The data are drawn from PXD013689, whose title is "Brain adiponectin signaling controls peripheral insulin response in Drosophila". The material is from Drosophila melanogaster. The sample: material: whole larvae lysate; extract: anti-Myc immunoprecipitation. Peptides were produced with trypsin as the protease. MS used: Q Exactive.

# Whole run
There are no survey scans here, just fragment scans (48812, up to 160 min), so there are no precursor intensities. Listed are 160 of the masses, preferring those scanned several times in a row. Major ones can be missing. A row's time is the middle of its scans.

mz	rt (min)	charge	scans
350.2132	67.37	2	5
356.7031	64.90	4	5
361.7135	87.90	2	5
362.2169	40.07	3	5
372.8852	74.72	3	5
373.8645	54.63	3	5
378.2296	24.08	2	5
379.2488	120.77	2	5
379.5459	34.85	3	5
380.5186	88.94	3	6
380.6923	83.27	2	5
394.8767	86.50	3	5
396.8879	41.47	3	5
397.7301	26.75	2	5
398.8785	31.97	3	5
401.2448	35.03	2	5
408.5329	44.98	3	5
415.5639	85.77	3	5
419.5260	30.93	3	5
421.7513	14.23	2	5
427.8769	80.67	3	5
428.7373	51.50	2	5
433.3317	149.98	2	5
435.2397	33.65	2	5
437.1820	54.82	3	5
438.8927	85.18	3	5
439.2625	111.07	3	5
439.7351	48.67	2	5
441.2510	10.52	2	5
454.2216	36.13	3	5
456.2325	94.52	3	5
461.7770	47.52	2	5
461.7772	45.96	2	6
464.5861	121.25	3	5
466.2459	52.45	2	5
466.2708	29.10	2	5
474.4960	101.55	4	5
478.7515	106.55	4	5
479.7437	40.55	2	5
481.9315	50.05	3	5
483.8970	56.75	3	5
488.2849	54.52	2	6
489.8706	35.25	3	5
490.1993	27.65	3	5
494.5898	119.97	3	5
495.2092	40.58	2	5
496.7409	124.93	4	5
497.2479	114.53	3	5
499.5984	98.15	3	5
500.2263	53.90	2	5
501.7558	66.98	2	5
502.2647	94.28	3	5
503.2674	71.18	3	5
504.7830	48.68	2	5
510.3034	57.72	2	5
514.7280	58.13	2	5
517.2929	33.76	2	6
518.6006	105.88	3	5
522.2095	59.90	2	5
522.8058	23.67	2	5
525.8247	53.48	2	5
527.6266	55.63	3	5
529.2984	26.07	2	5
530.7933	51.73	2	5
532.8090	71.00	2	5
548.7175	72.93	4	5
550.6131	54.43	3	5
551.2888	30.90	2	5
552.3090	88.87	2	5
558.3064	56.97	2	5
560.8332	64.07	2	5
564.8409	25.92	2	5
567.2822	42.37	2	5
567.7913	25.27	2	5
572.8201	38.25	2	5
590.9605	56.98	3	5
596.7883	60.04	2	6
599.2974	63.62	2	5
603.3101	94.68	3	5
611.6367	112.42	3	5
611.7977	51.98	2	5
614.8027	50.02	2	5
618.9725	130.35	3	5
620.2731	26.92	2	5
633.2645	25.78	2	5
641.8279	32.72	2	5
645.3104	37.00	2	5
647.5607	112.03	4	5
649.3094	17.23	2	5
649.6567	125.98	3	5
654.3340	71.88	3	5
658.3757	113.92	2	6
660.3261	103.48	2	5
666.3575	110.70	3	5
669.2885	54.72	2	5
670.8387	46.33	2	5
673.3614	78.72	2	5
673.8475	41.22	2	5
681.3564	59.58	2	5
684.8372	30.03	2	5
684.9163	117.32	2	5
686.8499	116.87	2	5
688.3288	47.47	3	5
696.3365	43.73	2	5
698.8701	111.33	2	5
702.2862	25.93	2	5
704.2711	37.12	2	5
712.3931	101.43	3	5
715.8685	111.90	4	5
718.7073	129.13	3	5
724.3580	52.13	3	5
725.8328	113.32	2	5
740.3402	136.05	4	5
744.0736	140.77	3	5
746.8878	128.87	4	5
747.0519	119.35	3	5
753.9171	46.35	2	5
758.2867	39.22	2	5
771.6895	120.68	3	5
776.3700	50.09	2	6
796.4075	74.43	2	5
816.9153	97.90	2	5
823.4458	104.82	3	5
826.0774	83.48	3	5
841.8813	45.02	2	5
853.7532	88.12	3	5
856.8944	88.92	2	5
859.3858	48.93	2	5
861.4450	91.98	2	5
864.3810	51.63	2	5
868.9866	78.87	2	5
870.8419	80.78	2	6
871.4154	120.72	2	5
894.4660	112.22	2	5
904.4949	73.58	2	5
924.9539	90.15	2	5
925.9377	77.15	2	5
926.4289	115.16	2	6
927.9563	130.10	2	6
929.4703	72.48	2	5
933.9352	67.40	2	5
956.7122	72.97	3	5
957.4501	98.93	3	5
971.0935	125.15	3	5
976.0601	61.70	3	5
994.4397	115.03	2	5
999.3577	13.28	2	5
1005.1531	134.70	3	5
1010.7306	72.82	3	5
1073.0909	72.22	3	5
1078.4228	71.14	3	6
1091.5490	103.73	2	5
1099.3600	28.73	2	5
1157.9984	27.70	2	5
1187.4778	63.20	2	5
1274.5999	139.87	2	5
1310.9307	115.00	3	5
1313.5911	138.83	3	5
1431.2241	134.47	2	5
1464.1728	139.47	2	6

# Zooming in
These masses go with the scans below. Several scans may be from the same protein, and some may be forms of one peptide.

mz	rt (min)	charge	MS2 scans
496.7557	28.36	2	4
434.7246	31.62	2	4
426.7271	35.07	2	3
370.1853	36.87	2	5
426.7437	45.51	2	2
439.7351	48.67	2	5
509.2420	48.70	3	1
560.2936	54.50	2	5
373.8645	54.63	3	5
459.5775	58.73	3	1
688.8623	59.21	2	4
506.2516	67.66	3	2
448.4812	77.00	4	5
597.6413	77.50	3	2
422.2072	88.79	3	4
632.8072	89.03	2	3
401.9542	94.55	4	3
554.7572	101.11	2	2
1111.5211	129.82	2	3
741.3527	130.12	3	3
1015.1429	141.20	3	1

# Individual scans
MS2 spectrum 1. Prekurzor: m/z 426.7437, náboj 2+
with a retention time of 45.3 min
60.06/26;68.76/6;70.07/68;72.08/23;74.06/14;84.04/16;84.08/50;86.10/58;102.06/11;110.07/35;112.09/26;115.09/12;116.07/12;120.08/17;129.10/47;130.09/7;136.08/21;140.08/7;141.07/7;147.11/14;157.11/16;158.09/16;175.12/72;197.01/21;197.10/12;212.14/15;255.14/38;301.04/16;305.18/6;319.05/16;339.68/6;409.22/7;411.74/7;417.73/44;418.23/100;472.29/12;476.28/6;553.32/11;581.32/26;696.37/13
Assigned peaks: [(175.12, "y1 +R"), (472.29, "y4 +SLP"), (305.18, "y5²⁺ +H"), (696.37, "y6 +S"), (581.32, "b5"), (157.11, "y1-H2O"), (158.09, "y1-NH3"), (255.14, "y2-NH3"), (553.32, "a5"), (417.73, "parent-H2O²⁺"), (418.23, "parent-NH3²⁺"), (70.07, "imm(P)"), (86.10, "imm(L/I)"), (110.07, "imm(H)"), (112.09, "imm(R-NH3)")]
Assignment: RSHSLPR
How sure: confident, 98%
Alternatives: n/a

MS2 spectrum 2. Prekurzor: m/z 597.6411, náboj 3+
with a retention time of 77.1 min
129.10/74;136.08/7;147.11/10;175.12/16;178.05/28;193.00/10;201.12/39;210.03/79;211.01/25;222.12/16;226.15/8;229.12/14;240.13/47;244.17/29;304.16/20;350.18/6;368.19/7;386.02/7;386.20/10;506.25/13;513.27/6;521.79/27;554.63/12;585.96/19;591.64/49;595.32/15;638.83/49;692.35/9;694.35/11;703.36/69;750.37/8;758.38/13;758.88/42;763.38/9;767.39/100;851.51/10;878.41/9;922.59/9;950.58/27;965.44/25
Assigned peaks: [(175.12, "y1 +R"), (304.16, "y2 +E"), (521.79, "y8²⁺"), (595.32, "y9²⁺ +F"), (638.83, "y10²⁺ +S"), (703.36, "y11²⁺ +E"), (767.39, "y12²⁺ +Q"), (554.63, "y13³⁺ +K"), (386.20, "b3 +EKQ"), (513.27, "y8-NH3²⁺"), (694.35, "y11-H2O²⁺"), (758.38, "y12-H2O²⁺"), (758.88, "y12-NH3²⁺"), (240.13, "b2-H2O"), (368.19, "b3-H2O"), (591.64, "parent-H2O³⁺"), (201.12, "VE-CO internal"), (226.15, "PK internal"), (229.12, "VE internal")]
Assignment: EKQESFPKVEREER
How sure: confident, 99%
Alternatives: n/a

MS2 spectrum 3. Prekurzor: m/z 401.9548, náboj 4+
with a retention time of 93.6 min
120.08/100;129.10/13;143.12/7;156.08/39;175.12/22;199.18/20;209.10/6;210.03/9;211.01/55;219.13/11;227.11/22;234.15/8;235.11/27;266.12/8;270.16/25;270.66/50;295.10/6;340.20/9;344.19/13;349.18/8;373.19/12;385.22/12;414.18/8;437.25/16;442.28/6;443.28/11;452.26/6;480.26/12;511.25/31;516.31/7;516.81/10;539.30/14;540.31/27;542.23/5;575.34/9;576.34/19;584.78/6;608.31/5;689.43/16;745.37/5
Assigned peaks: [(156.08, "y1 +H"), (227.11, "y2 +A"), (340.20, "y3 +I"), (437.25, "y4 +P"), (219.13, "y4²⁺"), (414.18, "b3 +FEH"), (542.23, "b4 +Q"), (511.25, "b8²⁺"), (584.78, "b9²⁺ +F"), (209.10, "y2-H2O"), (480.26, "PRPE internal"), (120.08, "imm(F)")]
Assignment: FEHQPRPEFPIAH
How sure: confident, 99%
Alternatives: n/a

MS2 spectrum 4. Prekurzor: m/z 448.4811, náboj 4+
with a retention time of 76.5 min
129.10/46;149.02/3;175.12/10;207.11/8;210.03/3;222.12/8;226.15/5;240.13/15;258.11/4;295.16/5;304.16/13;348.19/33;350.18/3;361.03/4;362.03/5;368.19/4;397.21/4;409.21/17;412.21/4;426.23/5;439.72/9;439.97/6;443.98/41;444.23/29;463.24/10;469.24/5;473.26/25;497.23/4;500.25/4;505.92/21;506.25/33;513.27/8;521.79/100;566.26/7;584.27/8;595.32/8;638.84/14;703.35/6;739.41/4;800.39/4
Same neutral mass as scan 2, at another charge. Shared peaks include scan 2's y1, y2, y8²⁺, y9²⁺, y10²⁺ and y11²⁺.
Assigned peaks: [(175.12, "y1 +R"), (304.16, "y2 +E"), (295.16, "y4²⁺ +RE"), (409.21, "y6²⁺ +VE"), (473.26, "y7²⁺ +K"), (521.79, "y8²⁺ +P"), (348.19, "y8³⁺"), (595.32, "y9²⁺ +F"), (397.21, "y9³⁺"), (638.84, "y10²⁺ +S"), (426.23, "y10³⁺"), (703.35, "y11²⁺ +E"), (469.24, "y11³⁺"), (800.39, "y6-NH3"), (513.27, "y8-NH3²⁺"), (240.13, "b2-H2O"), (368.19, "b3-H2O"), (497.23, "b4-H2O"), (584.27, "b5-H2O"), (443.98, "parent-H2O⁴⁺"), (444.23, "parent-NH3⁴⁺"), (226.15, "PK internal"), (258.11, "QE internal"), (739.41, "PKVERE internal")]
Assignment: EKQESFPKVEREER
How sure: confident, 99%
Alternatives: n/a

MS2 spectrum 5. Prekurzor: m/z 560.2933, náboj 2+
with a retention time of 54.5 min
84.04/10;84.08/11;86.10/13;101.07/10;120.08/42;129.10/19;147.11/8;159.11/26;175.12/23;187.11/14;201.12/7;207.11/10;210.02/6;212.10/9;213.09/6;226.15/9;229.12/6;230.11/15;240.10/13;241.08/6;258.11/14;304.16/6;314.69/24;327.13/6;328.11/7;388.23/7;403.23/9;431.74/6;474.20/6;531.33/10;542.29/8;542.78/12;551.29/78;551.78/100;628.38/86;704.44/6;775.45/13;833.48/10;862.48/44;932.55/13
Assigned peaks: [(175.12, "y1 +R"), (304.16, "y2 +E"), (403.23, "y3 +V"), (531.33, "y4 +K"), (628.38, "y5 +P"), (314.69, "y5²⁺"), (775.45, "y6 +F"), (388.23, "y6²⁺"), (862.48, "y7 +S"), (431.74, "y7²⁺"), (258.11, "b2 +QE"), (240.10, "b2-H2O"), (241.08, "b2-NH3"), (327.13, "b3-H2O"), (328.11, "b3-NH3"), (474.20, "b4-H2O"), (101.07, "a1"), (230.11, "a2"), (551.29, "parent-H2O²⁺"), (551.78, "parent-NH3²⁺"), (201.12, "VE-CO internal"), (226.15, "PK internal"), (229.12, "VE internal"), (84.04, "imm(E-H2O)"), (84.08, "imm(K-NH3)"), (120.08, "imm(F)")]
Assignment: QESFPKVER
How sure: confident, 99%
Alternatives: n/a

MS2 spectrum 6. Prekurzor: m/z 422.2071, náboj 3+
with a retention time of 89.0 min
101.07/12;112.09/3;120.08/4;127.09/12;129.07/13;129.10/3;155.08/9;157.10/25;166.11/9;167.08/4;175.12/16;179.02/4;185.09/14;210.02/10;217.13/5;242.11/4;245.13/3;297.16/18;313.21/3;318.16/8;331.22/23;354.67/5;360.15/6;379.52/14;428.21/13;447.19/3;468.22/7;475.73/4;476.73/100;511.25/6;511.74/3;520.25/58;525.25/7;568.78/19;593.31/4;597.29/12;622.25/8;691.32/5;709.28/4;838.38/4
Assigned peaks: [(175.12, "y1 +R"), (331.22, "y2 +R"), (166.11, "y2²⁺"), (593.31, "y4 +FD"), (297.16, "y4²⁺"), (354.67, "y5²⁺ +D"), (428.21, "y6²⁺ +F"), (476.73, "y7²⁺ +P"), (520.25, "y8²⁺ +S"), (568.78, "y9²⁺ +P"), (379.52, "y9³⁺"), (597.29, "y10²⁺ +G"), (129.07, "b2 +AG"), (313.21, "y2-H2O"), (691.32, "y5-NH3"), (838.38, "y6-NH3"), (468.22, "y7-NH3²⁺"), (511.25, "y8-H2O²⁺"), (511.74, "y8-NH3²⁺"), (101.07, "a2"), (127.09, "GP-CO internal"), (155.08, "GP internal"), (157.10, "PS-CO internal"), (167.08, "PS-H2O internal"), (185.09, "PS internal"), (217.13, "PF-CO internal"), (242.11, "GPS internal"), (245.13, "PF internal"), (360.15, "PFD internal"), (447.19, "SPFD internal"), (622.25, "PFDFD internal"), (112.09, "imm(R-NH3)"), (120.08, "imm(F)")]
Assignment: AGPSPFDFDRR
How sure: confident, 99%
Alternatives: n/a

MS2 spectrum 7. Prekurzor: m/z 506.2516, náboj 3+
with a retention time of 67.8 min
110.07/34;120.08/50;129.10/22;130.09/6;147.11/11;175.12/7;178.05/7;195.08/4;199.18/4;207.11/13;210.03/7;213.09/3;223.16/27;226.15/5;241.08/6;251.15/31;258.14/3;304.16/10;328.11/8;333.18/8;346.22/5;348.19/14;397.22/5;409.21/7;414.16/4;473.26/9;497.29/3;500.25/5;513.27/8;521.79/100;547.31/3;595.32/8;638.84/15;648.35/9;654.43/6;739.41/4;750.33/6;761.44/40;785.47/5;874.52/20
Compared with scan 4, this peptide measures about 274.16 Da lighter. Shared peaks include that scan's y1, y2, y6²⁺, y7²⁺, y8²⁺, y9²⁺, y9³⁺ and y10²⁺.
Assigned peaks: [(175.12, "y1 +R"), (304.16, "y2 +E"), (409.21, "y6²⁺"), (473.26, "y7²⁺ +K"), (521.79, "y8²⁺ +P"), (595.32, "y9²⁺ +F"), (397.22, "y9³⁺"), (638.84, "y10²⁺ +S"), (241.08, "b2 +[Gln->pyro-Glu]-QE"), (328.11, "b3 +S"), (513.27, "y8-NH3²⁺"), (213.09, "a2"), (500.25, "parent-H2O³⁺"), (226.15, "PK internal"), (739.41, "PKVERE internal"), (120.08, "imm(F)")]
Assignment: [Gln->pyro-Glu]-QESFPKVEREER
How sure: confident, 99%
Alternatives: n/a

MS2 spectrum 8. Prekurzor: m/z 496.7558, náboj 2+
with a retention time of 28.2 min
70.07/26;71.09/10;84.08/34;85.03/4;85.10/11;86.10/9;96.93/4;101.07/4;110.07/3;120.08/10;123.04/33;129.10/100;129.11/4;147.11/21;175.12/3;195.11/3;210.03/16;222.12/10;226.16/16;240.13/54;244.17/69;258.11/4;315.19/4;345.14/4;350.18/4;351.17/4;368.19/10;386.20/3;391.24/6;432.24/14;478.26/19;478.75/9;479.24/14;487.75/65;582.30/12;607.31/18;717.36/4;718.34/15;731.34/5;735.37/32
Assigned peaks: [(147.11, "y1 +K"), (244.17, "y2 +P"), (391.24, "y3 +F"), (478.26, "y4 +S"), (607.31, "y5 +E"), (735.37, "y6 +Q"), (368.19, "y6²⁺"), (432.24, "y7²⁺ +K"), (386.20, "b3 +EKQ"), (129.10, "y1-H2O"), (226.16, "y2-H2O"), (717.36, "y6-H2O"), (718.34, "y6-NH3"), (240.13, "b2-H2O"), (731.34, "b6-H2O"), (487.75, "parent-H2O²⁺"), (258.11, "QE internal"), (345.14, "QES internal"), (70.07, "imm(P)"), (84.08, "imm(K-NH3)"), (101.07, "imm(Q)"), (120.08, "imm(F)")]
Assignment: EKQESFPK
How sure: confident, 99%
Alternatives: n/a

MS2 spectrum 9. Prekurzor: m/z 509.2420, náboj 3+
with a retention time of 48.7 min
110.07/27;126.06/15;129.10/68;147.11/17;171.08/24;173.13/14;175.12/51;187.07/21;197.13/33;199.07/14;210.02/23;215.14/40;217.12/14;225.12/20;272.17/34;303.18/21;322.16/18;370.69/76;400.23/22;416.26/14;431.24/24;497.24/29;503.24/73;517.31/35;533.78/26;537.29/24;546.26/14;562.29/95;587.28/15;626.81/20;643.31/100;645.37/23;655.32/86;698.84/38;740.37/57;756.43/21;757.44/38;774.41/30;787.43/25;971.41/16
Assigned peaks: [(175.12, "y1 +R"), (272.17, "y2 +P"), (400.23, "y3 +Q"), (537.29, "y4 +H"), (533.78, "y8²⁺"), (562.29, "y9²⁺ +G"), (626.81, "y10²⁺ +E"), (655.32, "y11²⁺ +G"), (698.84, "y12²⁺ +S"), (199.07, "b2-H2O"), (971.41, "b9-H2O"), (503.24, "parent-H2O³⁺"), (110.07, "imm(H)")]
Assignment: ESGEGPRFEHQPR
How sure: confident, 99%
Alternatives: n/a

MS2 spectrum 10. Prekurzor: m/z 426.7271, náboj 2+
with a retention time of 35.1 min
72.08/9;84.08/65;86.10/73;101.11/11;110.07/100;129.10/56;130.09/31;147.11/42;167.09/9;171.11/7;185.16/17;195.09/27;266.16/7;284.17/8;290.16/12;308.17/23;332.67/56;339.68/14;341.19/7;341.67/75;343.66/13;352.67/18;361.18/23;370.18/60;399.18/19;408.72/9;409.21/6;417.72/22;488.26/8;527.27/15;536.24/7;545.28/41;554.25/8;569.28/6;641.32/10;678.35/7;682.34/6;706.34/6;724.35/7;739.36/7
Assigned peaks: [(147.11, "y1 +K"), (284.17, "y2 +H"), (341.19, "y3 +G"), (488.26, "y4 +F"), (545.28, "y5 +G"), (682.34, "y6 +H"), (341.67, "y6²⁺"), (739.36, "y7 +G"), (370.18, "y7²⁺"), (171.11, "b2 +LG"), (308.17, "b3 +H"), (569.28, "b6 +GFG"), (706.34, "b7 +H"), (129.10, "y1-H2O"), (130.09, "y1-NH3"), (266.16, "y2-H2O"), (290.16, "b3-H2O"), (678.35, "a7"), (417.72, "parent-H2O²⁺"), (167.09, "GH-CO internal"), (195.09, "GH internal"), (399.18, "GHGF internal"), (84.08, "imm(K-NH3)"), (86.10, "imm(L/I)"), (101.11, "imm(K)"), (110.07, "imm(H)")]
Assignment: LGHGFGHK
How sure: confident, 99%
Alternatives: n/a

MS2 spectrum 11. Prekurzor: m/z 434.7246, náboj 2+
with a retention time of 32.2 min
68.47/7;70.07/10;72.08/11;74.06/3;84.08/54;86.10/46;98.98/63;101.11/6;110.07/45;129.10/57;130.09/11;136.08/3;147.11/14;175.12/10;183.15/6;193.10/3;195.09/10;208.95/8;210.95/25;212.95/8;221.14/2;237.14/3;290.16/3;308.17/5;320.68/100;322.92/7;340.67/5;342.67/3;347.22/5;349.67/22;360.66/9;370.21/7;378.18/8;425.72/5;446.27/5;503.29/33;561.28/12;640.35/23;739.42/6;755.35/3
Compared with scan 10, this peptide measures about 16.00 Da heavier. The peaks in common include scan 10's b3 and y1. Moved by the same mass, divided by the ion's charge: scan 10's y5 to 561.28, y6²⁺ to 349.67, y7 to 755.35, y7²⁺ to 378.18.
Assigned peaks: [(147.11, "y1 +K"), (561.28, "y5"), (349.67, "y6²⁺ +H"), (755.35, "y7 +G"), (378.18, "y7²⁺"), (308.17, "b3 +LGH"), (129.10, "y1-H2O"), (130.09, "y1-NH3"), (290.16, "b3-H2O"), (425.72, "parent-H2O²⁺"), (84.08, "imm(K-NH3)"), (86.10, "imm(L/I)"), (101.11, "imm(K)"), (110.07, "imm(H)")]
Assignment: LGHGFGH[Oxidation]K
How sure: likely, 70%
Alternatives: none of these (unlikely, 30%)

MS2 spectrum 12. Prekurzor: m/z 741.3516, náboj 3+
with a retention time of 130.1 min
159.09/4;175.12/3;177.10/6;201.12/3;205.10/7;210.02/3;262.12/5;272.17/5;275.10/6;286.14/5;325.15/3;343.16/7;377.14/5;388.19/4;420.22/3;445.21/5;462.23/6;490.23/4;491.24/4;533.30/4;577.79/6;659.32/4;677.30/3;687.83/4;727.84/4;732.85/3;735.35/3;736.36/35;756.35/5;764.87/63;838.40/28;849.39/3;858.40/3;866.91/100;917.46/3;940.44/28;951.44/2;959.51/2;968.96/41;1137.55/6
Assigned peaks: [(175.12, "y1 +R"), (272.17, "y2 +P"), (577.79, "y10²⁺"), (659.32, "y11²⁺ +Y"), (687.83, "y12²⁺ +G"), (736.36, "y13²⁺ +P"), (764.87, "y14²⁺ +G"), (838.40, "y15²⁺ +F"), (866.91, "y16²⁺ +G"), (940.44, "y17²⁺ +F"), (968.96, "y18²⁺ +G"), (286.14, "b3 +GDL"), (343.16, "b4 +G"), (490.23, "b5 +F"), (917.46, "y8-NH3"), (1137.55, "y10-NH3"), (727.84, "y13-NH3²⁺"), (756.35, "y14-NH3²⁺"), (858.40, "y16-NH3²⁺"), (325.15, "b4-H2O"), (462.23, "a5"), (177.10, "GF-CO internal"), (205.10, "GF internal"), (262.12, "GFG internal")]
Assignment: GDLGFGFGPGYGYGYGQTRPR
How sure: confident, 99%
Alternatives: n/a

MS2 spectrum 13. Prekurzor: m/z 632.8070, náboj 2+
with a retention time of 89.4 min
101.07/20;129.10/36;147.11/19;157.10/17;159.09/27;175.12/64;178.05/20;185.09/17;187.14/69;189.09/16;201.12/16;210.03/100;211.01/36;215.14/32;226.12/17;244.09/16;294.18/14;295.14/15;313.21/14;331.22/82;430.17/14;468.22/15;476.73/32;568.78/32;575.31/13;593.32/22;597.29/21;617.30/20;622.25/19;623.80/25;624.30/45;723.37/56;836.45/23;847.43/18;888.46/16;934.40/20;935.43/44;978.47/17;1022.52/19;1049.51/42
The same neutral mass as scan 6, at another charge and at about the same time. The peaks in common include scan 6's y1, y2, y4, y7²⁺, y9²⁺ and y10²⁺.
Assigned peaks: [(175.12, "y1 +R"), (331.22, "y2 +R"), (593.32, "y4 +FD"), (476.73, "y7²⁺ +PFD"), (568.78, "y9²⁺ +PS"), (597.29, "y10²⁺ +G"), (226.12, "b3 +AGP"), (934.40, "b9"), (313.21, "y2-H2O"), (575.31, "y4-H2O"), (935.43, "y7-NH3"), (468.22, "y7-NH3²⁺"), (295.14, "b4-H2O"), (101.07, "a2"), (623.80, "parent-H2O²⁺"), (157.10, "PS-CO internal"), (185.09, "PS internal"), (622.25, "PFDFD internal")]
Assignment: AGPSPFDFDRR
How sure: confident, 99%
Alternatives: n/a

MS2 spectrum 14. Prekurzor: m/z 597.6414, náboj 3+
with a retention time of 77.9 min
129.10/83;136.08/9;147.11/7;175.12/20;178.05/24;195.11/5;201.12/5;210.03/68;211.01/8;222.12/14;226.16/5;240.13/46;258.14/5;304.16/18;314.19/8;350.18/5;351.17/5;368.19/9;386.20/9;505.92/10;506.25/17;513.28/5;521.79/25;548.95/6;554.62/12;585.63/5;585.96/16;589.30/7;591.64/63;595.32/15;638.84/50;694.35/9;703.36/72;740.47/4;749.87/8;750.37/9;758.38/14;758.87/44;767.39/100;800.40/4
Same precursor as scan 2. Shared peaks include scan 2's y1, y2, y8²⁺, y9²⁺, y10²⁺, y11²⁺, y12²⁺ and y13³⁺.
Assigned peaks: [(175.12, "y1 +R"), (304.16, "y2 +E"), (589.30, "y4 +RE"), (521.79, "y8²⁺"), (595.32, "y9²⁺ +F"), (638.84, "y10²⁺ +S"), (703.36, "y11²⁺ +E"), (767.39, "y12²⁺ +Q"), (554.62, "y13³⁺ +K"), (258.14, "b2 +EK"), (386.20, "b3 +Q"), (351.17, "y5-NH3²⁺"), (513.28, "y8-NH3²⁺"), (694.35, "y11-H2O²⁺"), (758.38, "y12-H2O²⁺"), (758.87, "y12-NH3²⁺"), (240.13, "b2-H2O"), (368.19, "b3-H2O"), (591.64, "parent-H2O³⁺"), (226.16, "PK internal")]
Assignment: EKQESFPKVEREER
How sure: confident, 99%
Alternatives: n/a

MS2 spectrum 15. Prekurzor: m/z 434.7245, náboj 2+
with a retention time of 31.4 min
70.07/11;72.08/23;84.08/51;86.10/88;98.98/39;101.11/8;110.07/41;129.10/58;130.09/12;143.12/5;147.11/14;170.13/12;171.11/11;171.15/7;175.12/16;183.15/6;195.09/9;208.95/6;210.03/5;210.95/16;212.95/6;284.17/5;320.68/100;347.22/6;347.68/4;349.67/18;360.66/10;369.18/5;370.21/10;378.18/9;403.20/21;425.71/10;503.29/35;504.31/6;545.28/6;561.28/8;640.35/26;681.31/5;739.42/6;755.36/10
Against scan 10, the neutral mass is about 15.99 Da heavier. Shared peaks include scan 10's b2, y1, y2 and y5. Shifted by that mass, divided by the ion's charge: that scan's y6²⁺ to 349.67, y7 to 755.36, y7²⁺ to 378.18.
Assigned peaks: [(147.11, "y1 +K"), (284.17, "y2 +H"), (545.28, "y5 +GFG"), (349.67, "y6²⁺ +H[Oxidation]"), (755.36, "y7 +G"), (378.18, "y7²⁺"), (171.11, "b2 +LG"), (129.10, "y1-H2O"), (130.09, "y1-NH3"), (681.31, "y6-NH3"), (143.12, "a2"), (84.08, "imm(K-NH3)"), (86.10, "imm(L/I)"), (101.11, "imm(K)"), (110.07, "imm(H)")]
Assignment: LGH[Oxidation]GFGHK
How sure: likely, 65%
Alternatives: none of these (unlikely, 35%)

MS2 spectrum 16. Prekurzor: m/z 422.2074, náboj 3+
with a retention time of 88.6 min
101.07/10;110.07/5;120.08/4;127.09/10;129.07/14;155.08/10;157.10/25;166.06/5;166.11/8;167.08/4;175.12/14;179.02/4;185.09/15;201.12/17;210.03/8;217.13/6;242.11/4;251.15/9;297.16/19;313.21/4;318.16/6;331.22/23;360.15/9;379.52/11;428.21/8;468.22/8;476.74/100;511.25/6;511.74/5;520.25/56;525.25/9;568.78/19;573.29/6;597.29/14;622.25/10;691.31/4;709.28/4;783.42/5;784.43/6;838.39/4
Same precursor as scan 6 and at about the same time. Recurring here: scan 6's y2²⁺, y4²⁺, y6²⁺, y7²⁺, y8²⁺, y9²⁺, y9³⁺ and y10²⁺.
Assigned peaks: [(175.12, "y1 +R"), (331.22, "y2 +R"), (166.11, "y2²⁺"), (297.16, "y4²⁺ +FD"), (428.21, "y6²⁺ +FD"), (476.74, "y7²⁺ +P"), (520.25, "y8²⁺ +S"), (568.78, "y9²⁺ +P"), (379.52, "y9³⁺"), (597.29, "y10²⁺ +G"), (129.07, "b2 +AG"), (313.21, "y2-H2O"), (691.31, "y5-NH3"), (838.39, "y6-NH3"), (468.22, "y7-NH3²⁺"), (511.25, "y8-H2O²⁺"), (511.74, "y8-NH3²⁺"), (101.07, "a2"), (127.09, "GP-CO internal"), (155.08, "GP internal"), (157.10, "PS-CO internal"), (167.08, "PS-H2O internal"), (185.09, "PS internal"), (242.11, "GPS internal"), (360.15, "PFD internal"), (622.25, "PFDFD internal"), (120.08, "imm(F)")]
Assignment: AGPSPFDFDRR
How sure: confident, 99%
Alternatives: n/a

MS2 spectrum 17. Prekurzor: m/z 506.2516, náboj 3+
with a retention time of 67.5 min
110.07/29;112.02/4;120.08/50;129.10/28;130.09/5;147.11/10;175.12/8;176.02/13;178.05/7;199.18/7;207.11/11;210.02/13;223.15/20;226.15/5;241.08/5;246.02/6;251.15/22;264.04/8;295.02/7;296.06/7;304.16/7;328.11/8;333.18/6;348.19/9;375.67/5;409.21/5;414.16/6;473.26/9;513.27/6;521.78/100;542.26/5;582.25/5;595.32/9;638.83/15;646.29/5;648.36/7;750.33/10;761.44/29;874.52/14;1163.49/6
The same precursor as scan 7 and at about the same time. The peaks in common include that scan's b3, y1, y2, y6²⁺, y7²⁺, y8²⁺, y9²⁺ and y10²⁺.
Assigned peaks: [(175.12, "y1 +R"), (304.16, "y2 +E"), (409.21, "y6²⁺"), (473.26, "y7²⁺ +K"), (521.78, "y8²⁺ +P"), (595.32, "y9²⁺ +F"), (638.83, "y10²⁺ +S"), (241.08, "b2 +[Gln->pyro-Glu]-QE"), (328.11, "b3 +S"), (513.27, "y8-NH3²⁺"), (226.15, "PK internal"), (120.08, "imm(F)")]
Assignment: [Gln->pyro-Glu]-QESFPKVEREER
How sure: confident, 99%
Alternatives: n/a

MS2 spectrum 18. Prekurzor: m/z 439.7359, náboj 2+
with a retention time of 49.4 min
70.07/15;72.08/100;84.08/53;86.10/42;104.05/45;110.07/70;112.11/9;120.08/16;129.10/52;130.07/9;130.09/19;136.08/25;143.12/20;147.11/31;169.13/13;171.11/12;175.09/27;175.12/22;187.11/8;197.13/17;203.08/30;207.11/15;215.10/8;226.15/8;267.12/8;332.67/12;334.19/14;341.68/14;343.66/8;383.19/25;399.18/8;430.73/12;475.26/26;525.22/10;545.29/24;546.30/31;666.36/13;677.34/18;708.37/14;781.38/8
Assigned peaks: [(147.11, "y1 +K"), (545.29, "y5"), (341.68, "y6²⁺ +H"), (197.13, "b2 +[Delta:H(2)C(2)]-LG"), (334.19, "b3 +H"), (129.10, "y1-H2O"), (130.09, "y1-NH3"), (112.11, "a1"), (169.13, "a2"), (430.73, "parent-H2O²⁺"), (399.18, "GHGF internal"), (84.08, "imm(K-NH3)"), (86.10, "imm(L/I)"), (110.07, "imm(H)"), (120.08, "imm(F)")]
Assignment: [Delta:H(2)C(2)]-LGHGFGHK
How sure: unlikely, 25%
Alternatives: none of these (likely, 75%)

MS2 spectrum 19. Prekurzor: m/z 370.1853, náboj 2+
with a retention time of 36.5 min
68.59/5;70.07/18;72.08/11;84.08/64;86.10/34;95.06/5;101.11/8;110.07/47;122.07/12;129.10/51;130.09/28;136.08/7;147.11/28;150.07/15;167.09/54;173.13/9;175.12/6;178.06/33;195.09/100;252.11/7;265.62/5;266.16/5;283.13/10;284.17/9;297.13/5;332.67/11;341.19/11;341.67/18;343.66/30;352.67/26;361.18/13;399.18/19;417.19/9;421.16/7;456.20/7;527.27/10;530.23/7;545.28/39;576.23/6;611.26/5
Compared with scan 10, the neutral mass is about 113.08 Da lighter. Shared peaks include scan 10's y1, y2, y3, y5 and y6²⁺. Shifted by that mass: scan 10's b3 to 195.09 (b2 here), b6 to 456.20 (b5 here).
Assigned peaks: [(147.11, "y1 +K"), (284.17, "y2 +H"), (341.19, "y3 +G"), (545.28, "y5 +GF"), (341.67, "y6²⁺ +H"), (195.09, "b2 +GH"), (252.11, "b3 +G"), (399.18, "b4 +F"), (456.20, "b5 +G"), (297.13, "b6²⁺ +H"), (129.10, "y1-H2O"), (130.09, "y1-NH3"), (266.16, "y2-H2O"), (167.09, "a2"), (361.18, "parent-H2O²⁺"), (84.08, "imm(K-NH3)"), (101.11, "imm(K)"), (110.07, "imm(H)")]
Assignment: GHGFGHK
How sure: confident, 99%
Alternatives: n/a

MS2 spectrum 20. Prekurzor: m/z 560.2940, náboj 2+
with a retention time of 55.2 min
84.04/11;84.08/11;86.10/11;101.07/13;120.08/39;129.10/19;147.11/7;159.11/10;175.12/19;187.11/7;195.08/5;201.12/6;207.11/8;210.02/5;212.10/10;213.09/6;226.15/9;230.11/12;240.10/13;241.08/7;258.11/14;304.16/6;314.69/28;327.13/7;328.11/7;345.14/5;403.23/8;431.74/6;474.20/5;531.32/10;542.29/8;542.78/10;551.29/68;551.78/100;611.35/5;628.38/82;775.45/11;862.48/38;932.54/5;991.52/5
Same precursor as scan 5. The peaks in common include scan 5's y2, y3, y4, y5, y5²⁺, y6, y7 and y7²⁺.
Assigned peaks: [(175.12, "y1 +R"), (304.16, "y2 +E"), (403.23, "y3 +V"), (531.32, "y4 +K"), (628.38, "y5 +P"), (314.69, "y5²⁺"), (775.45, "y6 +F"), (862.48, "y7 +S"), (431.74, "y7²⁺"), (991.52, "y8 +E"), (258.11, "b2 +QE"), (345.14, "b3 +S"), (611.35, "y5-NH3"), (240.10, "b2-H2O"), (241.08, "b2-NH3"), (327.13, "b3-H2O"), (328.11, "b3-NH3"), (474.20, "b4-H2O"), (101.07, "a1"), (230.11, "a2"), (551.29, "parent-H2O²⁺"), (551.78, "parent-NH3²⁺"), (226.15, "PK internal"), (84.04, "imm(E-H2O)"), (84.08, "imm(K-NH3)"), (120.08, "imm(F)")]
Assignment: QESFPKVER
How sure: confident, 99%
Alternatives: n/a

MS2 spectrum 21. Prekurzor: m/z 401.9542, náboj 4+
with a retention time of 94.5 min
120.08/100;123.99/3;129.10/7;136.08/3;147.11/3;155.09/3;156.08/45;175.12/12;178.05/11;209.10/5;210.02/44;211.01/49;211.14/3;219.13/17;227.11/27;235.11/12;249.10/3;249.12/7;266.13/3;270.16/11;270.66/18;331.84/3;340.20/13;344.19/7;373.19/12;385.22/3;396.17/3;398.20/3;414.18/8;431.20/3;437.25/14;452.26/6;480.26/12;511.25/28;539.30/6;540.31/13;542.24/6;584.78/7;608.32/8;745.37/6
Same precursor as scan 3. The peaks in common include scan 3's b4, b8²⁺, b9²⁺, y1, y2, y3, y4 and y4²⁺.
Assigned peaks: [(156.08, "y1 +H"), (227.11, "y2 +A"), (340.20, "y3 +I"), (437.25, "y4 +P"), (219.13, "y4²⁺"), (414.18, "b3 +FEH"), (542.24, "b4 +Q"), (398.20, "b6²⁺ +PR"), (511.25, "b8²⁺ +PE"), (584.78, "b9²⁺ +F"), (209.10, "y2-H2O"), (396.17, "b3-H2O"), (249.12, "a2"), (211.14, "PI internal"), (266.13, "HQ internal"), (480.26, "PRPE internal"), (120.08, "imm(F)")]
Assignment: FEHQPRPEFPIAH
How sure: confident, 99%
Alternatives: n/a

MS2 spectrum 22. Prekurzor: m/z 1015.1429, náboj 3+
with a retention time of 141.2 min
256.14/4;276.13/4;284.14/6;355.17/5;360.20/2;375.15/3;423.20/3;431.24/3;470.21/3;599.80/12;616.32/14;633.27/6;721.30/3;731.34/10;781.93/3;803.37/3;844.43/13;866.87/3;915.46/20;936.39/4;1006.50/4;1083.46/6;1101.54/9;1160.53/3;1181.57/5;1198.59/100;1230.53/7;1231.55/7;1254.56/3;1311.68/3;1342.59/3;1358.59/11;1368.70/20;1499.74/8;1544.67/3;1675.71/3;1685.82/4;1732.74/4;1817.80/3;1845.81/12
Assigned peaks: [(360.20, "y3 +ANR"), (431.24, "y4 +A"), (616.32, "y6 +NA"), (731.34, "y7 +D"), (844.43, "y8 +L"), (915.46, "y9 +A"), (1101.54, "y10 +W"), (1198.59, "y11 +P"), (599.80, "y11²⁺"), (1311.68, "y12 +L"), (1368.70, "y13 +G"), (1499.74, "y14 +M"), (1685.82, "y15 +W"), (721.30, "b6"), (936.39, "b8 +SQ"), (1083.46, "b9 +F"), (1230.53, "b10 +F"), (1358.59, "b11 +Q"), (1544.67, "b12 +W"), (1675.71, "b13 +M"), (1732.74, "b14 +G"), (866.87, "b14²⁺"), (1845.81, "b15 +L"), (1181.57, "y11-NH3"), (256.14, "PW-CO internal"), (276.13, "QF internal"), (284.14, "PW internal"), (355.17, "PWA internal"), (375.15, "WMG internal"), (423.20, "QFF internal")]
Assignment: GPWHDQSQFFQWMGLPWALDNAAANR
How sure: confident, 99%
Alternatives: n/a

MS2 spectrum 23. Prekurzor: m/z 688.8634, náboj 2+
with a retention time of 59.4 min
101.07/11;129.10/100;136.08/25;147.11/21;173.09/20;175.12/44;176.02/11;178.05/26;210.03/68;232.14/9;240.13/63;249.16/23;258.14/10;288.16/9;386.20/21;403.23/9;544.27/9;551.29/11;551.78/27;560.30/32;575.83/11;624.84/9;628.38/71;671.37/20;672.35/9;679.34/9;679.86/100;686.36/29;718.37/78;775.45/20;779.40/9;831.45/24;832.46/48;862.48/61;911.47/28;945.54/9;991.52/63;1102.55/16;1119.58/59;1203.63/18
Compared with scan 20, this peptide measures about 257.14 Da heavier. Recurring here: scan 20's y1, y3, y5, y6, y7 and y8.
Assigned peaks: [(175.12, "y1 +R"), (403.23, "y3 +VE"), (628.38, "y5 +PK"), (775.45, "y6 +F"), (862.48, "y7 +S"), (991.52, "y8 +E"), (1119.58, "y9 +Q"), (560.30, "y9²⁺"), (258.14, "b2 +EK"), (386.20, "b3 +Q"), (1102.55, "y9-NH3"), (551.29, "y9-H2O²⁺"), (551.78, "y9-NH3²⁺"), (240.13, "b2-H2O"), (679.86, "parent-H2O²⁺"), (101.07, "imm(Q)")]
Assignment: EKQESFPKVER
How sure: confident, 99%
Alternatives: n/a

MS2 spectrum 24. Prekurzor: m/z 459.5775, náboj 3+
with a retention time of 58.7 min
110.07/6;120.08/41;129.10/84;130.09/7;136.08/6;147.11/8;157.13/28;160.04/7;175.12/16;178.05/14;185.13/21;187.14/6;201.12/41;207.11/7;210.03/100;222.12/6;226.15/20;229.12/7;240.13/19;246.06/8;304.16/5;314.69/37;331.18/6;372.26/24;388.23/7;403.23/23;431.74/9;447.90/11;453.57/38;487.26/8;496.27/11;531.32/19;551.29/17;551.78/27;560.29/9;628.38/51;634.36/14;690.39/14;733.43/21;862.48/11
The same neutral mass as scan 23, in a different charge state. Recurring here: that scan's y1, y3, y5, y7 and y9²⁺.
Assigned peaks: [(175.12, "y1 +R"), (304.16, "y2 +E"), (403.23, "y3 +V"), (531.32, "y4 +K"), (628.38, "y5 +P"), (314.69, "y5²⁺"), (388.23, "y6²⁺ +F"), (862.48, "y7 +S"), (431.74, "y7²⁺"), (496.27, "y8²⁺ +E"), (331.18, "y8³⁺"), (560.29, "y9²⁺ +Q"), (487.26, "y8-H2O²⁺"), (551.29, "y9-H2O²⁺"), (551.78, "y9-NH3²⁺"), (240.13, "b2-H2O"), (453.57, "parent-H2O³⁺"), (201.12, "VE-CO internal"), (226.15, "PK internal"), (229.12, "VE internal"), (120.08, "imm(F)")]
Assignment: EKQESFPKVER
How sure: confident, 99%
Alternatives: n/a

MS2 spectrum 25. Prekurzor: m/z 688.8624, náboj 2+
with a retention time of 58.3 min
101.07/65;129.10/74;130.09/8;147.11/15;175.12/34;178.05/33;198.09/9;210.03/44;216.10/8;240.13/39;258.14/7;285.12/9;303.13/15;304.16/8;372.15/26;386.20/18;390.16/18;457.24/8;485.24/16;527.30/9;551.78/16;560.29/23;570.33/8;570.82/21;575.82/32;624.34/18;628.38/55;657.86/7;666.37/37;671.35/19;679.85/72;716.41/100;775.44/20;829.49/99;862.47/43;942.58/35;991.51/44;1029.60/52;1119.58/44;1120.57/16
Same neutral mass as scan 24, at another charge and at about the same time. The peaks in common include scan 24's y1, y2, y5, y7 and y9²⁺.
Assigned peaks: [(175.12, "y1 +R"), (304.16, "y2 +E"), (628.38, "y5 +PKV"), (775.44, "y6 +F"), (862.47, "y7 +S"), (991.51, "y8 +E"), (1119.58, "y9 +Q"), (560.29, "y9²⁺"), (624.34, "y10²⁺ +K"), (258.14, "b2 +EK"), (386.20, "b3 +Q"), (551.78, "y9-NH3²⁺"), (240.13, "b2-H2O"), (679.85, "parent-H2O²⁺"), (101.07, "imm(Q)")]
Assignment: EKQESFPKVER
How sure: confident, 99%
Alternatives: n/a

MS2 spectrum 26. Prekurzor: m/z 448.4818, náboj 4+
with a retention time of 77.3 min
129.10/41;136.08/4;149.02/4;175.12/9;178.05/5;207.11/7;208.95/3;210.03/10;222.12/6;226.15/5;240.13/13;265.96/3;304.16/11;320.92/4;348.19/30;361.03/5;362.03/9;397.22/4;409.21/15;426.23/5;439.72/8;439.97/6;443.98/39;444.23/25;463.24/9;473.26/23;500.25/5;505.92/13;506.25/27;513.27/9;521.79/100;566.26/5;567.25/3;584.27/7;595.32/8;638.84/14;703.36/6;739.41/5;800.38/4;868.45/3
Same precursor as scan 4. Recurring here: scan 4's y7²⁺, y8²⁺, y8³⁺, y9²⁺, y9³⁺, y10²⁺, y10³⁺ and y11²⁺.
Assigned peaks: [(175.12, "y1 +R"), (304.16, "y2 +E"), (409.21, "y6²⁺"), (473.26, "y7²⁺ +K"), (521.79, "y8²⁺ +P"), (348.19, "y8³⁺"), (595.32, "y9²⁺ +F"), (397.22, "y9³⁺"), (638.84, "y10²⁺ +S"), (426.23, "y10³⁺"), (703.36, "y11²⁺ +E"), (800.38, "y6-NH3"), (513.27, "y8-NH3²⁺"), (240.13, "b2-H2O"), (584.27, "b5-H2O"), (443.98, "parent-H2O⁴⁺"), (444.23, "parent-NH3⁴⁺"), (226.15, "PK internal"), (739.41, "PKVERE internal")]
Assignment: EKQESFPKVEREER
How sure: confident, 99%
Alternatives: n/a

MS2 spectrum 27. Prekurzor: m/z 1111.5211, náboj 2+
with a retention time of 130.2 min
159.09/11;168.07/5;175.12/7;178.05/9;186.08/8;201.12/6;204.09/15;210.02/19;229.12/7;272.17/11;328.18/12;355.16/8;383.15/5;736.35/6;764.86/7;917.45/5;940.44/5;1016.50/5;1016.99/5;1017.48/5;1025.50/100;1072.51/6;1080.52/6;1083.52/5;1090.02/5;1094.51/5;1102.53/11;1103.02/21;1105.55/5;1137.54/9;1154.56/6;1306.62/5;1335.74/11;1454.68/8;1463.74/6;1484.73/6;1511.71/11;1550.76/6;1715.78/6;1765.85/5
The same neutral mass as scan 12, in a different charge state and at about the same time. The peaks in common include that scan's y1, y2, y13²⁺, y14²⁺ and y17²⁺.
Assigned peaks: [(175.12, "y1 +R"), (272.17, "y2 +P"), (1154.56, "y10"), (736.35, "y13²⁺ +PGY"), (764.86, "y14²⁺ +G"), (940.44, "y17²⁺ +FGF"), (1025.50, "y19²⁺ +LG"), (917.45, "y8-NH3"), (1080.52, "y9-NH3"), (1137.54, "y10-NH3"), (1454.68, "y13-NH3"), (1511.71, "y14-NH3"), (1715.78, "y16-NH3"), (1016.99, "y19-NH3²⁺"), (201.12, "DL-CO internal"), (229.12, "DL internal")]
Assignment: GDLGFGFGPGYGYGYGQTRPR
How sure: probable, 90%
Alternatives: n/a

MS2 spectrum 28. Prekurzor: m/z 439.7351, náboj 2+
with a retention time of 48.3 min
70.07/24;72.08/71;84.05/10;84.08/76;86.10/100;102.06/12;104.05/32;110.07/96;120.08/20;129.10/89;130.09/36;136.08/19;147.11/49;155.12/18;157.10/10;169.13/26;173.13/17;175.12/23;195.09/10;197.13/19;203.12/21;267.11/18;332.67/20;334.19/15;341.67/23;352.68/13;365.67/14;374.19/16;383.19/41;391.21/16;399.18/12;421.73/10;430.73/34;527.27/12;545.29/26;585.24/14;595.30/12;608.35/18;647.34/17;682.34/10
Relative to scan 10, the neutral mass is about 26.02 Da heavier. The peaks in common include that scan's y1, y5, y6 and y6²⁺. Shifted by that mass: scan 10's b2 to 197.13, b3 to 334.19, b6 to 595.30.
Assigned peaks: [(147.11, "y1 +K"), (545.29, "y5"), (682.34, "y6 +H"), (341.67, "y6²⁺"), (197.13, "b2 +[Delta:H(2)C(2)]-LG"), (334.19, "b3 +H"), (391.21, "b4 +G"), (595.30, "b6 +FG"), (129.10, "y1-H2O"), (130.09, "y1-NH3"), (169.13, "a2"), (430.73, "parent-H2O²⁺"), (195.09, "GH internal"), (399.18, "GHGF internal"), (84.08, "imm(K-NH3)"), (86.10, "imm(L/I)"), (110.07, "imm(H)"), (120.08, "imm(F)")]
Assignment: [Delta:H(2)C(2)]-LGHGFGHK
How sure: likely, 75%
Alternatives: none of these (unlikely, 25%)

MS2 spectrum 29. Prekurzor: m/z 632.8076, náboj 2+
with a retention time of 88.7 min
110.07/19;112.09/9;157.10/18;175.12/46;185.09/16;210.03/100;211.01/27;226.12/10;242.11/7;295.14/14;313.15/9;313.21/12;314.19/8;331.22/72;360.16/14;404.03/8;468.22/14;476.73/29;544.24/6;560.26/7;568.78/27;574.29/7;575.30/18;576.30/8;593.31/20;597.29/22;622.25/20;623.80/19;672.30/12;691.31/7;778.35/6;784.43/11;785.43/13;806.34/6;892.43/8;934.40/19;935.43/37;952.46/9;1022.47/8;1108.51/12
The same neutral mass as scan 16, in a different charge state and at about the same time. Recurring here: that scan's y1, y2, y7²⁺, y9²⁺ and y10²⁺.
Assigned peaks: [(175.12, "y1 +R"), (331.22, "y2 +R"), (593.31, "y4 +FD"), (952.46, "y7 +PFD"), (476.73, "y7²⁺"), (568.78, "y9²⁺ +PS"), (597.29, "y10²⁺ +G"), (226.12, "b3 +AGP"), (313.15, "b4 +S"), (672.30, "b7 +PFD"), (313.21, "y2-H2O"), (314.19, "y2-NH3"), (575.30, "y4-H2O"), (691.31, "y5-NH3"), (935.43, "y7-NH3"), (468.22, "y7-NH3²⁺"), (1022.47, "y8-NH3"), (560.26, "y9-NH3²⁺"), (295.14, "b4-H2O"), (623.80, "parent-H2O²⁺"), (157.10, "PS-CO internal"), (185.09, "PS internal"), (242.11, "GPS internal"), (360.16, "PFD internal"), (544.24, "PSPFD internal"), (622.25, "PFDFD internal"), (778.35, "PFDFDR internal"), (112.09, "imm(R-NH3)")]
Assignment: AGPSPFDFDRR
How sure: confident, 99%
Alternatives: n/a

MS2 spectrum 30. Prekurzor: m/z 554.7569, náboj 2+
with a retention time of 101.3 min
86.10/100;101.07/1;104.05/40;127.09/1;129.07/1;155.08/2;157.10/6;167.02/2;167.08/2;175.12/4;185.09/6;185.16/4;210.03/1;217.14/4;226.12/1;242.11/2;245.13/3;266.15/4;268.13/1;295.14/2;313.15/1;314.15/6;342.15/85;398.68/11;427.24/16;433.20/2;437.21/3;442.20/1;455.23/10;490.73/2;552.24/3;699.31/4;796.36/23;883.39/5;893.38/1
Relative to scan 13, this peptide measures about 156.10 Da lighter. Recurring here: that scan's b3 and y1. Shifted by that mass, divided by the ion's charge: that scan's y4 to 437.21 (y3 here), y7²⁺ to 398.68 (y6²⁺ here), y9²⁺ to 490.73 (y8²⁺ here).
Assigned peaks: [(175.12, "y1 +R"), (437.21, "y3 +FD"), (552.24, "y4 +D"), (699.31, "y5 +F"), (796.36, "y6 +P"), (398.68, "y6²⁺"), (883.39, "y7 +S"), (442.20, "y7²⁺"), (490.73, "y8²⁺ +P"), (129.07, "b2 +AG"), (226.12, "b3 +P"), (313.15, "b4 +S"), (433.20, "y7-H2O²⁺"), (295.14, "b4-H2O"), (101.07, "a2")]
Assignment: AGPSPFDFDR
How sure: confident, 99%
Alternatives: n/a

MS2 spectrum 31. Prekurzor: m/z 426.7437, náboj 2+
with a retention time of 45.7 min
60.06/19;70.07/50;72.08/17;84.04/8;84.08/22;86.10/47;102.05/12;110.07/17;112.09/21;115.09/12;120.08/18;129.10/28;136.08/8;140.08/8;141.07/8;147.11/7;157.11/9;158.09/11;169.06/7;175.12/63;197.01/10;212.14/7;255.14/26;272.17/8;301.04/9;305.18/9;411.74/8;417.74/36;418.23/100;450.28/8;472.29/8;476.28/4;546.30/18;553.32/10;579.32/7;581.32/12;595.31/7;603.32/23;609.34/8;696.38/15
The same precursor as scan 1 and at about the same time. Shared peaks include that scan's b5, y1, y4, y5²⁺ and y6.
Assigned peaks: [(175.12, "y1 +R"), (272.17, "y2 +P"), (472.29, "y4 +SL"), (609.34, "y5 +H"), (305.18, "y5²⁺"), (696.38, "y6 +S"), (581.32, "b5"), (157.11, "y1-H2O"), (158.09, "y1-NH3"), (255.14, "y2-NH3"), (553.32, "a5"), (417.74, "parent-H2O²⁺"), (418.23, "parent-NH3²⁺"), (70.07, "imm(P)"), (86.10, "imm(L/I)"), (110.07, "imm(H)"), (112.09, "imm(R-NH3)")]
Assignment: RSHSLPR
How sure: confident, 99%
Alternatives: n/a

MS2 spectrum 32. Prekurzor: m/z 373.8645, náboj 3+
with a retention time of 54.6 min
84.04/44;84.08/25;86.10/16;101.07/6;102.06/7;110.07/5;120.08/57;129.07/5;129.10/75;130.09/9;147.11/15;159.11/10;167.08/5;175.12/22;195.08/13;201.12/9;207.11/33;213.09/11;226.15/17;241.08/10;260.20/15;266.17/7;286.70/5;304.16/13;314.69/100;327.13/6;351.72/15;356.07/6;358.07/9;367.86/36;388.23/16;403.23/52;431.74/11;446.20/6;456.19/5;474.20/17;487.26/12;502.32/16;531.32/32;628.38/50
The same neutral mass as scan 5, in a different charge state and at about the same time. Recurring here: that scan's y1, y2, y3, y4, y5, y5²⁺, y6²⁺ and y7²⁺.
Assigned peaks: [(175.12, "y1 +R"), (304.16, "y2 +E"), (403.23, "y3 +V"), (531.32, "y4 +K"), (266.17, "y4²⁺"), (628.38, "y5 +P"), (314.69, "y5²⁺"), (388.23, "y6²⁺ +F"), (431.74, "y7²⁺ +S"), (487.26, "y8-H2O²⁺"), (241.08, "b2-NH3"), (327.13, "b3-H2O"), (474.20, "b4-H2O"), (101.07, "a1"), (367.86, "parent-H2O³⁺"), (226.15, "PK internal"), (84.04, "imm(E-H2O)"), (84.08, "imm(K-NH3)"), (102.06, "imm(E)"), (120.08, "imm(F)")]
Assignment: QESFPKVER
How sure: confident, 99%
Alternatives: n/a

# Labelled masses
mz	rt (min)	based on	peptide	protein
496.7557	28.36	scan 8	EKQESFPK	IP13321p (Q9W4C1)
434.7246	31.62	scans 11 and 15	LGHGFGH[Oxidation]K (uncertain)	IP13321p (Q9W4C1), if the peptide is right
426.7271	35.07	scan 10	LGHGFGHK	IP13321p (Q9W4C1)
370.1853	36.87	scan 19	GHGFGHK	IP13321p (Q9W4C1)
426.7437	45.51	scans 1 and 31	RSHSLPR	IP13321p (Q9W4C1)
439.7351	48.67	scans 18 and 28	[Delta:H(2)C(2)]-LGHGFGHK (uncertain)	IP13321p (Q9W4C1), if the peptide is right
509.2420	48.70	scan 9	ESGEGPRFEHQPR	IP13321p (Q9W4C1)
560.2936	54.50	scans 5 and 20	QESFPKVER	IP13321p (Q9W4C1)
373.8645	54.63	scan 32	QESFPKVER	IP13321p (Q9W4C1)
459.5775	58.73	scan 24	EKQESFPKVER	IP13321p (Q9W4C1)
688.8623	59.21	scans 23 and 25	EKQESFPKVER	IP13321p (Q9W4C1)
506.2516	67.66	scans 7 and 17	[Gln->pyro-Glu]-QESFPKVEREER	IP13321p (Q9W4C1)
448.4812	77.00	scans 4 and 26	EKQESFPKVEREER	IP13321p (Q9W4C1)
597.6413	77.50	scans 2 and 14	EKQESFPKVEREER	IP13321p (Q9W4C1)
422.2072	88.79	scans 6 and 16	AGPSPFDFDRR	IP13321p (Q9W4C1)
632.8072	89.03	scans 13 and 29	AGPSPFDFDRR	IP13321p (Q9W4C1)
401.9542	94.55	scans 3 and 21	FEHQPRPEFPIAH	IP13321p (Q9W4C1)
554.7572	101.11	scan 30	AGPSPFDFDR	IP13321p (Q9W4C1)
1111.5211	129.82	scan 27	GDLGFGFGPGYGYGYGQTRPR	IP13321p (Q9W4C1)
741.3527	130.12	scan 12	GDLGFGFGPGYGYGYGQTRPR	IP13321p (Q9W4C1)
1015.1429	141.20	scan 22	GPWHDQSQFFQWMGLPWALDNAAANR	IP13321p (Q9W4C1)

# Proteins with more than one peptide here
- Scans 1, 2, 3, 4, 5, 6, 7, 8, 9, 10, 12, 13, 14, 16, 17, 19, 20, 21, 22, 23, 24, 25, 26, 27, 29, 30, 31 and 32: 14 peptides of IP13321p (Dmel\CG15784, Q9W4C1). These scans cover residues 186-193, 240-250, 254-286, 294-314, 466-485 and 510-523 of its 554 residues. Scans 11, 15, 18 and 28 may belong here too.